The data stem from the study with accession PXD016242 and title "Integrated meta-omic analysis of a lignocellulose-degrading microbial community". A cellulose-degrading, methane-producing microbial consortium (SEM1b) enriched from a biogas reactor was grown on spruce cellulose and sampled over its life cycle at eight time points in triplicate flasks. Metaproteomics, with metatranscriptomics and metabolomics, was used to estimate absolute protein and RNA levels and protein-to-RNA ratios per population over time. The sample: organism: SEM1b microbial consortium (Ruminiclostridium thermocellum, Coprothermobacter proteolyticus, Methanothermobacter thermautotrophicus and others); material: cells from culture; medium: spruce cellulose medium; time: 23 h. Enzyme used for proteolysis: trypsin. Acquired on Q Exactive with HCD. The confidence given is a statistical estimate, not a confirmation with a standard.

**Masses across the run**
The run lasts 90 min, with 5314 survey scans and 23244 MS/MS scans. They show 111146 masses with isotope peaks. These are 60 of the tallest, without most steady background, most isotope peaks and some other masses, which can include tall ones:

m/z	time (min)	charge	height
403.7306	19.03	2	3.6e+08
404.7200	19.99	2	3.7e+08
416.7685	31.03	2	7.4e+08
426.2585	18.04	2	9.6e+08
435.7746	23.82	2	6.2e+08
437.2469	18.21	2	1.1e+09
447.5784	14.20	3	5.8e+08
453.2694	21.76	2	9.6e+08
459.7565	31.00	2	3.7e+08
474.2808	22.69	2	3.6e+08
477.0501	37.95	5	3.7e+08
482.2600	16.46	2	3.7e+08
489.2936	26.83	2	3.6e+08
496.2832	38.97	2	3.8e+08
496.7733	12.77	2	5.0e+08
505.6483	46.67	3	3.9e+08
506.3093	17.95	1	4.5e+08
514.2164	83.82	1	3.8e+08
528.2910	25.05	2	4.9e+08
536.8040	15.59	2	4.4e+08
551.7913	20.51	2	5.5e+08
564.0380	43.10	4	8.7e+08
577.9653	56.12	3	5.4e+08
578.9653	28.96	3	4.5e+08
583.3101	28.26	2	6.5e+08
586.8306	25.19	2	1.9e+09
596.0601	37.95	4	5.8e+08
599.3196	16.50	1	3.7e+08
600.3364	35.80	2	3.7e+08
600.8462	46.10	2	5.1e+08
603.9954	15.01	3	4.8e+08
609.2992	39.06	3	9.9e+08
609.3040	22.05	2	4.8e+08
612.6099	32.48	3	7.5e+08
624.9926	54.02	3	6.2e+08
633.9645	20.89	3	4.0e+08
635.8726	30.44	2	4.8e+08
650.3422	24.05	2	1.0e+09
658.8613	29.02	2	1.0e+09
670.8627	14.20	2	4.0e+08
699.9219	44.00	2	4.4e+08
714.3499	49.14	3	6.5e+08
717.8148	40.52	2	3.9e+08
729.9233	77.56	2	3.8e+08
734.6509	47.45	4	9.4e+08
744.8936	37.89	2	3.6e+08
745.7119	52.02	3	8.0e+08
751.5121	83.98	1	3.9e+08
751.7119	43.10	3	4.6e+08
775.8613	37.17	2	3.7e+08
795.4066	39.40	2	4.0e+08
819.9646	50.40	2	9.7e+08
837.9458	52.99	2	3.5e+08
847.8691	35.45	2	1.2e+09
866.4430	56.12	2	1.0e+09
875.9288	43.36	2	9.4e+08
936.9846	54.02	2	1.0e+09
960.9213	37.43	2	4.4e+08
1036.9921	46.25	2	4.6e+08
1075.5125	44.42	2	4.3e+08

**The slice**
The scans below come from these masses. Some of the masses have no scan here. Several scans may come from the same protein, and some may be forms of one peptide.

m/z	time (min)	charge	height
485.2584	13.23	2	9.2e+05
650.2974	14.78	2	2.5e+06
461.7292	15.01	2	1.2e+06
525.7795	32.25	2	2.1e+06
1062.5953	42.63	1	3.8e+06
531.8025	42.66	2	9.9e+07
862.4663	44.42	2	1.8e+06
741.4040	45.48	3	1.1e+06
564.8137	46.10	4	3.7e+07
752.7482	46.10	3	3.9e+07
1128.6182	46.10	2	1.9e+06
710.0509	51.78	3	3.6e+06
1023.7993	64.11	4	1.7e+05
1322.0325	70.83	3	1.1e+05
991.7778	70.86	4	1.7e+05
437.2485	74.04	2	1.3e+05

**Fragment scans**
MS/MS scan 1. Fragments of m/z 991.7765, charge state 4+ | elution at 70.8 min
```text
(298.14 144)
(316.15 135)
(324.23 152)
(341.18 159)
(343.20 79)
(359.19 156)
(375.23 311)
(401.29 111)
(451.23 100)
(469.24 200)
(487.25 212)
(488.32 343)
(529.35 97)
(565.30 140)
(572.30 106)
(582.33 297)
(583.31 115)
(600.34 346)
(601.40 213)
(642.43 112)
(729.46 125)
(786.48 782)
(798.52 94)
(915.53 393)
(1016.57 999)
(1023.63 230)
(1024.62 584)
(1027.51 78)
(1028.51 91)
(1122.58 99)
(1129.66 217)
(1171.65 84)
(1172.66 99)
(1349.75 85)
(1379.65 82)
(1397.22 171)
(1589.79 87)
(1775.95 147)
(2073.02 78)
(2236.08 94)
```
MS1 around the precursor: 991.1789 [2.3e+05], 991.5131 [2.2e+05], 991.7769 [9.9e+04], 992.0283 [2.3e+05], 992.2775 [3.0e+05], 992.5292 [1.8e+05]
Proposed sequence: GSITQLPILTM(+15.99)PEDDITHPIPDLTGYITEGQIILSR [90%]
From: V-type ATP synthase beta chain (atpB, I4BW72, Acetomicrobium mobile)
Peak annotations:
- y3, 375.23
- y4, 488.32
- y5, 601.40
- y6, 729.46
- y7, 786.48
- y8, 915.53
- y9, 1016.57
- y10, 1129.66
- y12, 1349.75
- y16, 1775.95
- y25++, 1397.22
- b4, 359.19
- b5, 487.25
- b6, 600.34
- b29++, 1589.79
- b4-H2O, 341.18
- b5-H2O, 469.24
- b6-H2O, 582.33
- b6-NH3, 583.31
- int. LPI, 324.23
- int. ITQ, 343.20

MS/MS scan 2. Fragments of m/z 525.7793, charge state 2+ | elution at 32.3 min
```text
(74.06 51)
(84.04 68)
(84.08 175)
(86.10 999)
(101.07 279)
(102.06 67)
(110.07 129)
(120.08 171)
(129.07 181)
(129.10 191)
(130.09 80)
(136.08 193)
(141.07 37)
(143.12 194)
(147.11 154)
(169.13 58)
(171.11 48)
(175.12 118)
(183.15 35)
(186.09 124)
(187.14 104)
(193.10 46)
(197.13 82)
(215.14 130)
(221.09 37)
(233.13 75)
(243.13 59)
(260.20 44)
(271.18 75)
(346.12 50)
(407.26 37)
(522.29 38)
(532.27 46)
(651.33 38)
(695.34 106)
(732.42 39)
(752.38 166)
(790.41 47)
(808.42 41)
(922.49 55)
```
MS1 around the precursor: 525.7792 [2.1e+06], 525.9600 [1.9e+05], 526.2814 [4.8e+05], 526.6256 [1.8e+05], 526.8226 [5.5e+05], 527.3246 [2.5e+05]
Proposed sequence: GAGLTEDFIK [99%]
From: Pyrophosphate--fructose 6-phosphate 1-phosphotransferase (pfp, A3DCA6, Acetivibrio thermocellus)
Peak annotations:
- y1, 147.11
- y2, 260.20
- y3, 407.26
- y4, 522.29
- y5, 651.33
- y6, 752.38
- y8, 922.49
- b2, 129.07
- b3, 186.09
- y1-H2O, 129.10
- y1-NH3, 130.09
- a2, 101.07
- int. GL-CO, 143.12
- int. GL, 171.11
- int. LT-CO, 187.14
- int. LT-H2O, 197.13
- int. LT, 215.14
- int. TED, 346.12
- imm. T, 74.06
- imm. E-H2O, 84.04
- imm. K-NH3, 84.08
- imm. L/I, 86.10
- imm. E, 102.06
- imm. F, 120.08

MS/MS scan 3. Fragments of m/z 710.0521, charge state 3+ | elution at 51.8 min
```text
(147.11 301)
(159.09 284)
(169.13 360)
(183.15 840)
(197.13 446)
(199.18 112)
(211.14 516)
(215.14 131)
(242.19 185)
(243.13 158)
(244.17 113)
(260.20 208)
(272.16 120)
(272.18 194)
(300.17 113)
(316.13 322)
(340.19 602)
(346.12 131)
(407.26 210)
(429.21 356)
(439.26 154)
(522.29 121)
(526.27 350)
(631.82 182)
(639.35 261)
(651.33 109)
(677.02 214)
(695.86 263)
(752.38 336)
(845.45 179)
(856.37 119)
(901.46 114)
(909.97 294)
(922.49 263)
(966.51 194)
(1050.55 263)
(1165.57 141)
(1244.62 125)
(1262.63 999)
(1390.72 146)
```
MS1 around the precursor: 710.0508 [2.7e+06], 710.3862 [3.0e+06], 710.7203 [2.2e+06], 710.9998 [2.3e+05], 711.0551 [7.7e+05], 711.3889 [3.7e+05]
Against scan 2, this peptide measures about 1077.59 Da heavier. Shared peaks include scan 2's y1, y2, y3, y4, y5, y6 and y8.
Proposed sequence: VPLEWIKPDGAGLTEDFIK [99%]
From: Pyrophosphate--fructose 6-phosphate 1-phosphotransferase (pfp, A3DCA6, Acetivibrio thermocellus)
Peak annotations:
- y1, 147.11
- y2, 260.20
- y3, 407.26
- y4, 522.29
- y5, 651.33
- y6, 752.38
- y8, 922.49
- y10, 1050.55
- y11, 1165.57
- y12, 1262.63
- y12++, 631.82
- y13, 1390.72
- y13++, 695.86
- y15++, 845.45
- y16++, 909.97
- y17++, 966.51
- y18+++, 677.02
- b2, 197.13
- b4, 439.26
- y2-H2O, 242.19
- y12-H2O, 1244.62
- a2, 169.13
- int. PL-CO, 183.15
- int. PL, 211.14
- int. LT, 215.14
- int. LE, 243.13
- int. GLT, 272.16
- int. WI-CO, 272.18
- int. WI, 300.17
- int. EW, 316.13
- int. PLE, 340.19
- int. TED, 346.12
- int. LEW, 429.21
- int. PLEW, 526.27
- int. PLEWI, 639.35
- imm. W, 159.09

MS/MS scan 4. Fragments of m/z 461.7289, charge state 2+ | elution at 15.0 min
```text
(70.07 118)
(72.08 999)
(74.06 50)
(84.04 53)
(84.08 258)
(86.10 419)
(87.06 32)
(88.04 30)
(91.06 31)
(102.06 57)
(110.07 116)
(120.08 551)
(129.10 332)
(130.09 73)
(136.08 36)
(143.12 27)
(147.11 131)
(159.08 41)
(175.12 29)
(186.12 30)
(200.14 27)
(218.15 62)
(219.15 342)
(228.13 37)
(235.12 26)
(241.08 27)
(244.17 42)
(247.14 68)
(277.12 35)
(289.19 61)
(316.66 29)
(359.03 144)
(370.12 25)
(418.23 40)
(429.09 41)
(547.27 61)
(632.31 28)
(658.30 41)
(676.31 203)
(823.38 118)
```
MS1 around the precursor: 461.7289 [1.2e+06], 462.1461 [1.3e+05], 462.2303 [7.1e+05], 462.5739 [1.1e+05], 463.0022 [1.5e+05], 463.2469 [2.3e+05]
Proposed sequence: VFEEEAAK [99%]
From: GMP synthase [glutamine-hydrolyzing] (guaA, F4LX51, Tepidanaerobacter acetatoxydans)
Peak annotations:
- y1, 147.11
- y2, 218.15
- y3, 289.19
- y4, 418.23
- y5, 547.27
- y6, 676.31
- y7, 823.38
- b2, 247.14
- y1-H2O, 129.10
- y1-NH3, 130.09
- y2-H2O, 200.14
- y6-H2O, 658.30
- a2, 219.15
- int. FE, 277.12
- imm. V, 72.08
- imm. E-H2O, 84.04
- imm. K-NH3, 84.08
- imm. E, 102.06
- imm. F, 120.08

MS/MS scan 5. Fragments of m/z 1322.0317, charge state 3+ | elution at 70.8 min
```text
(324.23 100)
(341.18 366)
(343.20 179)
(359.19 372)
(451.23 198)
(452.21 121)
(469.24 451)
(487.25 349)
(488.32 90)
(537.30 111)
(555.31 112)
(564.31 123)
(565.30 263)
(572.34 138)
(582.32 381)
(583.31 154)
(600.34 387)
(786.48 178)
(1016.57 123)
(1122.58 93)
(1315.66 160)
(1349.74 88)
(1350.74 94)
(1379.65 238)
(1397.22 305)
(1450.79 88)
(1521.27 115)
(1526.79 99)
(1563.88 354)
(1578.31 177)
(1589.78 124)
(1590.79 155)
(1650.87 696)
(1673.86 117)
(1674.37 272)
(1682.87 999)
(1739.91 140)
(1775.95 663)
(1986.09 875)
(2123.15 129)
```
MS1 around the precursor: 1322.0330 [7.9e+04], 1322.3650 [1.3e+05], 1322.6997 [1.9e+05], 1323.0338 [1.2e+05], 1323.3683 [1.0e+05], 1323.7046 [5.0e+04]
Same neutral mass as scan 1, at another charge and at about the same time. The peaks in common include that scan's b6, b29++, y4, y7, y9, y12, y16 and y25++.
Proposed sequence: GSITQLPILTM(+15.99)PEDDITHPIPDLTGYITEGQIILSR [90%]
From: V-type ATP synthase beta chain (atpB, I4BW72, Acetomicrobium mobile)
Peak annotations:
- y4, 488.32
- y7, 786.48
- y9, 1016.57
- y12, 1349.74
- y13, 1450.79
- y14, 1563.88
- y16, 1775.95
- y18, 1986.09
- y19, 2123.15
- y25++, 1397.22
- y27++, 1521.27
- y30++, 1682.87
- b4, 359.19
- b5, 487.25
- b6, 600.34
- b29++, 1589.78
- y30-CH4SO++, 1650.87
- y30-H2O++, 1673.86
- y30-NH3++, 1674.37
- b4-H2O, 341.18
- b5-H2O, 469.24
- b6-H2O, 582.32
- b6-NH3, 583.31
- a6, 572.34
- int. LPI, 324.23
- int. ITQ, 343.20
- y12 M+1, 1350.74

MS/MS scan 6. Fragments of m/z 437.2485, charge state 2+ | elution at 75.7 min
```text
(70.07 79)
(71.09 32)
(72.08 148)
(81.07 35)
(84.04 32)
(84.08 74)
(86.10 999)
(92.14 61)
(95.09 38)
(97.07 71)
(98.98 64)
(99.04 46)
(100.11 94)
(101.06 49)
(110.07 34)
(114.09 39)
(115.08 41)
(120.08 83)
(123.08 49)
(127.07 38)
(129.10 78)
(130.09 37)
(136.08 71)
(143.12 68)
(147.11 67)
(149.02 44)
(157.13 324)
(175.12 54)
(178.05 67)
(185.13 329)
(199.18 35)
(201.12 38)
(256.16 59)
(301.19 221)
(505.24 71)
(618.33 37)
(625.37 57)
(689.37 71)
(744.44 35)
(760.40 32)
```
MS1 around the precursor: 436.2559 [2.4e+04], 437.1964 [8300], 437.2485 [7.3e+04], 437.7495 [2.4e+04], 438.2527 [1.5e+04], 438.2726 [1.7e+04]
Proposed sequence: no peptide assigned

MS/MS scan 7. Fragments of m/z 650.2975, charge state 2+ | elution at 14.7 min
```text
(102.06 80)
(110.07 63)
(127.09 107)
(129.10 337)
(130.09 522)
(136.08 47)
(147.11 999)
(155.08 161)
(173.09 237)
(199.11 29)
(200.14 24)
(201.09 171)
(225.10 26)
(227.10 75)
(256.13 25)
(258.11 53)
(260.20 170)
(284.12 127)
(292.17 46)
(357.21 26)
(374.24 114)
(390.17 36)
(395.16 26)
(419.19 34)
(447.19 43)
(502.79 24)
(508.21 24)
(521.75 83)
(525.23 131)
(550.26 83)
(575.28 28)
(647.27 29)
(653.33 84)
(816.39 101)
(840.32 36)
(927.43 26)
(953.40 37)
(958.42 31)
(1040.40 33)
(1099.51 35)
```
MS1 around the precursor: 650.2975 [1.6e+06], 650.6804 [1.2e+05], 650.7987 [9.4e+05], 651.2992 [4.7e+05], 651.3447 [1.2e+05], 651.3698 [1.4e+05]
Proposed sequence: AEGPEYKC(+47.98)NIK [90%]
From: Pyrophosphate--fructose 6-phosphate 1-phosphotransferase (pfp, A3DCA6, Acetivibrio thermocellus)
Peak annotations:
- y1, 147.11
- y2, 260.20
- y3, 374.24
- y4, 525.23
- y5, 653.33
- y6, 816.39
- y8++, 521.75
- y9, 1099.51
- y9++, 550.26
- b2, 201.09
- b3, 258.11
- b6, 647.27
- b9, 1040.40
- y1-H2O, 129.10
- y1-NH3, 130.09
- y3-NH3, 357.21
- y4-NH3, 508.21
- y7-H2O, 927.43
- a2, 173.09
- int. GP-CO, 127.09
- int. GP, 155.08
- int. PE-CO, 199.11
- int. PE, 227.10
- int. EGP, 284.12
- int. YK, 292.17
- int. PEY, 390.17
- int. GPEY, 447.19
- imm. E, 102.06
- imm. Y, 136.08

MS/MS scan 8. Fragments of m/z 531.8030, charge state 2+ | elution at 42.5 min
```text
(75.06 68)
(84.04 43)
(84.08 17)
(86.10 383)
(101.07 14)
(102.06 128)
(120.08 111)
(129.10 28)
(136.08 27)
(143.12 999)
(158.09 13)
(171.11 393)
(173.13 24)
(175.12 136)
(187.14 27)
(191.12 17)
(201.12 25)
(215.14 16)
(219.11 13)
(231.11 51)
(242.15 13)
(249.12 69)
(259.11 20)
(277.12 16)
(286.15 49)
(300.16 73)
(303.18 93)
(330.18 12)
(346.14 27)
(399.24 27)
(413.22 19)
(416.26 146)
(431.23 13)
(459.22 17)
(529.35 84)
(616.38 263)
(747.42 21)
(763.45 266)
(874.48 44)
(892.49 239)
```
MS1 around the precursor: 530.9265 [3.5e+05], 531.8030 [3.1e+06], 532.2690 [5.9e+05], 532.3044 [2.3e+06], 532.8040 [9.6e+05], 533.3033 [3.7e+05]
Proposed sequence: GIEFSLLQR [99%]
From: Pyrophosphate--fructose 6-phosphate 1-phosphotransferase (pfp, A3DCA6, Acetivibrio thermocellus)
Peak annotations:
- y1, 175.12
- y2, 303.18
- y3, 416.26
- y4, 529.35
- y5, 616.38
- y6, 763.45
- y7, 892.49
- b2, 171.11
- b3, 300.16
- y1-NH3, 158.09
- y2-NH3, 286.15
- y3-NH3, 399.24
- y7-H2O, 874.48
- a2, 143.12
- int. SL-CO, 173.13
- int. SL, 201.12
- int. LQ, 242.15
- int. EF-CO, 249.12
- int. EF-H2O, 259.11
- int. EF, 277.12
- imm. E-H2O, 84.04
- imm. L/I, 86.10
- imm. Q, 101.07
- imm. E, 102.06
- imm. F, 120.08

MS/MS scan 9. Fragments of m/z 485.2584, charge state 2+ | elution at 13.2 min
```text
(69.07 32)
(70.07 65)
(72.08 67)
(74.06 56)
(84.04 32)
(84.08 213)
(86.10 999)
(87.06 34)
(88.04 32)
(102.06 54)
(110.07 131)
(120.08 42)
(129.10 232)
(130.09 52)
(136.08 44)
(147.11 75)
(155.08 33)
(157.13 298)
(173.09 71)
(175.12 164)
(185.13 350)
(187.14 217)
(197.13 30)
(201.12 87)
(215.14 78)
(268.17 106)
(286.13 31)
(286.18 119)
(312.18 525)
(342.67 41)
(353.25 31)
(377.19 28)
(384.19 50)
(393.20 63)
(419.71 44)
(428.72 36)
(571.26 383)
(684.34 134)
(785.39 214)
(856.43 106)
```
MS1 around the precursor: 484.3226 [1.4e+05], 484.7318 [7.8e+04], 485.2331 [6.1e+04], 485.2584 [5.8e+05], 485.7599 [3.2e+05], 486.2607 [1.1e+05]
Proposed sequence: IATLSGDHR [99%]
From: DNA-directed RNA polymerase subunit alpha (rpoA, A3DJK1, Acetivibrio thermocellus)
Peak annotations:
- y1, 175.12
- y2, 312.18
- y5, 571.26
- y5++, 286.13
- y6, 684.34
- y6++, 342.67
- y7, 785.39
- y7++, 393.20
- y8, 856.43
- y8++, 428.72
- b2, 185.13
- b3, 286.18
- y7-H2O++, 384.19
- y8-H2O++, 419.71
- b3-H2O, 268.17
- a2, 157.13
- int. AT-H2O, 155.08
- int. AT, 173.09
- int. TL-CO, 187.14
- int. TL-H2O, 197.13
- int. LS, 201.12
- int. TL, 215.14
- imm. T, 74.06
- imm. L/I, 86.10
- imm. D, 88.04
- imm. H, 110.07

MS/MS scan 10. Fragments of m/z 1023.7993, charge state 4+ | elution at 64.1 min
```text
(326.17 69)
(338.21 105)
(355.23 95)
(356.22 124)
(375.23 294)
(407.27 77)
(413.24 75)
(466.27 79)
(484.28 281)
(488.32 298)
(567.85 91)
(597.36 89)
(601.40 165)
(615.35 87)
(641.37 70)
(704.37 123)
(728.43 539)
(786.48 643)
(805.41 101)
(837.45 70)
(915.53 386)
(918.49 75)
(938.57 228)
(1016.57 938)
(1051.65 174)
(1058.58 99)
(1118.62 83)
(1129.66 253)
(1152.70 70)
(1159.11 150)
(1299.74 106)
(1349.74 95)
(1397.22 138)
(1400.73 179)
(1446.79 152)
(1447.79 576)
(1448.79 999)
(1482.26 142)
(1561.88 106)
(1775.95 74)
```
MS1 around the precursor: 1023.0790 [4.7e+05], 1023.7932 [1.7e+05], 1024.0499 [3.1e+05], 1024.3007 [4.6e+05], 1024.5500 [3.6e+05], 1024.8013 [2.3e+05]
Compared with scan 1, the neutral mass is about 128.09 Da heavier. Shared peaks include that scan's y5, y7, y8, y9, y10, y12, y16 and y25++. Shifted by that mass: that scan's b5 to 615.35 (b6 here), b6 to 728.43 (b7 here).
Proposed sequence: KGSITQLPILTM(+15.99)PEDDITHPIPDLTGYITEGQIILSR [99%]
From: V-type ATP synthase beta chain (atpB, I4BW72, Acetomicrobium mobile)
Peak annotations:
- y3, 375.23
- y4, 488.32
- y5, 601.40
- y7, 786.48
- y8, 915.53
- y9, 1016.57
- y10, 1129.66
- y12, 1349.74
- y16, 1775.95
- y25++, 1397.22
- b6, 615.35
- b7, 728.43
- b8++, 413.24
- b9, 938.57
- b10, 1051.65
- b11, 1152.70
- b12, 1299.74
- b21++, 1159.11
- b26++, 1400.73
- b27++, 1482.26
- b11-H2O++, 567.85
- b12-H2O++, 641.37
- int. IPD, 326.17
- int. QII, 355.23

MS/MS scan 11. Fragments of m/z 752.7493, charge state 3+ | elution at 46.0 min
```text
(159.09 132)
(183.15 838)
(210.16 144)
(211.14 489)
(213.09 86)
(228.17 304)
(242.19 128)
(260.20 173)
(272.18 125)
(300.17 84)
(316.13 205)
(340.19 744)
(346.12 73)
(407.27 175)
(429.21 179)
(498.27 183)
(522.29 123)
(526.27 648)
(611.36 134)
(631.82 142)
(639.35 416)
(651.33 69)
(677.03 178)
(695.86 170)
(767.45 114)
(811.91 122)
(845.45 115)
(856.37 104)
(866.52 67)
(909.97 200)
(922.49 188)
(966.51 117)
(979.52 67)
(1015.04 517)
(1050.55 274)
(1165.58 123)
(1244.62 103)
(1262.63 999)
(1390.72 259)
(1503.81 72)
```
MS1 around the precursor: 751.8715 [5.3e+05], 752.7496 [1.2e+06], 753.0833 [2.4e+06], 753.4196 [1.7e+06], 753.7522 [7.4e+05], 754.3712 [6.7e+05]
Relative to scan 3, the neutral mass is about 128.09 Da heavier. Recurring here: that scan's y12, y12++, y13, y13++, y15++, y16++, y17++ and y18+++.
Proposed sequence: KVPLEWIKPDGAGLTEDFIK [99%]
From: Pyrophosphate--fructose 6-phosphate 1-phosphotransferase (pfp, A3DCA6, Acetivibrio thermocellus)
Peak annotations:
- y2, 260.20
- y3, 407.27
- y4, 522.29
- y5, 651.33
- y8, 922.49
- y10, 1050.55
- y11, 1165.58
- y12, 1262.63
- y12++, 631.82
- y13, 1390.72
- y13++, 695.86
- y14, 1503.81
- y15++, 845.45
- y16++, 909.97
- y17++, 966.51
- y18++, 1015.04
- y18+++, 677.03
- b2, 228.17
- y2-H2O, 242.19
- y12-H2O, 1244.62
- b2-H2O, 210.16
- b2-NH3, 211.14
- int. PD, 213.09
- int. WI-CO, 272.18
- int. WI, 300.17
- int. EW, 316.13
- int. PLE, 340.19
- int. TED, 346.12
- int. LEW, 429.21
- int. PLEW, 526.27
- int. PLEWI, 639.35
- int. PLEWIK, 767.45
- imm. W, 159.09

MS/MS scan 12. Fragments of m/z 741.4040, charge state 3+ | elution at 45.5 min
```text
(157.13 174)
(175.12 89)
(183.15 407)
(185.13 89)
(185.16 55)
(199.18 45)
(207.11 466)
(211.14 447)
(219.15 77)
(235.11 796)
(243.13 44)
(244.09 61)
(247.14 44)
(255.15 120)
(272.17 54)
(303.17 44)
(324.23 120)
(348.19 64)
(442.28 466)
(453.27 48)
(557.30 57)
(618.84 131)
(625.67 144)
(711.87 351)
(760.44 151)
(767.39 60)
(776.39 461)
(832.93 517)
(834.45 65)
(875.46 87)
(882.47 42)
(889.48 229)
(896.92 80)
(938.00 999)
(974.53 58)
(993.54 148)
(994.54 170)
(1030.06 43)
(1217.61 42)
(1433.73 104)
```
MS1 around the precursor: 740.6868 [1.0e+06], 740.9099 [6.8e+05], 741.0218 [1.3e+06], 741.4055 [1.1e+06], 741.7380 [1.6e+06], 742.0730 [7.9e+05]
Proposed sequence: YALPLIQ(+0.98)GESRPPIEDGLPR [99%]
From: Pyrophosphate--fructose 6-phosphate 1-phosphotransferase (pfp, A3DCA6, Acetivibrio thermocellus)
Peak annotations:
- y1, 175.12
- y2, 272.17
- y4, 442.28
- y5, 557.30
- y9, 993.54
- y11++, 618.84
- y13++, 711.87
- y14++, 776.39
- y15++, 832.93
- y16++, 889.48
- y17++, 938.00
- y17+++, 625.67
- y18++, 994.54
- y19++, 1030.06
- b2, 235.11
- b3, 348.19
- y2-NH3, 255.15
- y14-H2O++, 767.39
- a2, 207.11
- int. AL-CO, 157.13
- int. LP-CO, 183.15
- int. AL, 185.13
- int. LP, 211.14
- int. IQ(+0.98), 243.13
- int. LPL, 324.23
- int. PLIQ(+0.98), 453.27

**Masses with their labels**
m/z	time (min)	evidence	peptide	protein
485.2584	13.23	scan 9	IATLSGDHR	rpoA
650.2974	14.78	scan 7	AEGPEYKC(+47.98)NIK	pfp
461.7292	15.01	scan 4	VFEEEAAK	guaA
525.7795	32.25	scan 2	GAGLTEDFIK	pfp
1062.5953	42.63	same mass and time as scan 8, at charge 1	GIEFSLLQR	pfp
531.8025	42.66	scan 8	GIEFSLLQR	pfp
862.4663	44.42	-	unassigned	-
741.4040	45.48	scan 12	YALPLIQ(+0.98)GESRPPIEDGLPR	pfp
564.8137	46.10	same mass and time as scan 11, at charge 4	KVPLEWIKPDGAGLTEDFIK	pfp
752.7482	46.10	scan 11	KVPLEWIKPDGAGLTEDFIK	pfp
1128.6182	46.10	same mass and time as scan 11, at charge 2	KVPLEWIKPDGAGLTEDFIK	pfp
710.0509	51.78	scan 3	VPLEWIKPDGAGLTEDFIK	pfp
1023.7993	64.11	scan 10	KGSITQLPILTM(+15.99)PEDDITHPIPDLTGYITEGQIILSR	atpB
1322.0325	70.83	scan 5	GSITQLPILTM(+15.99)PEDDITHPIPDLTGYITEGQIILSR	atpB
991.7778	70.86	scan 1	GSITQLPILTM(+15.99)PEDDITHPIPDLTGYITEGQIILSR	atpB
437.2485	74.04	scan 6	unassigned	-

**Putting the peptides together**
- Scans 1, 5 and 10: 2 peptides of V-type ATP synthase beta chain (atpB, I4BW72, Acetomicrobium mobile). These scans cover residues 296-332 of its 474 residues.
- Scans 2, 3, 7, 8, 11 and 12: 6 peptides of Pyrophosphate--fructose 6-phosphate 1-phosphotransferase (pfp, A3DCA6, Acetivibrio thermocellus). These scans cover residues 295-303, 342-352 and 365-404 of its 415 residues.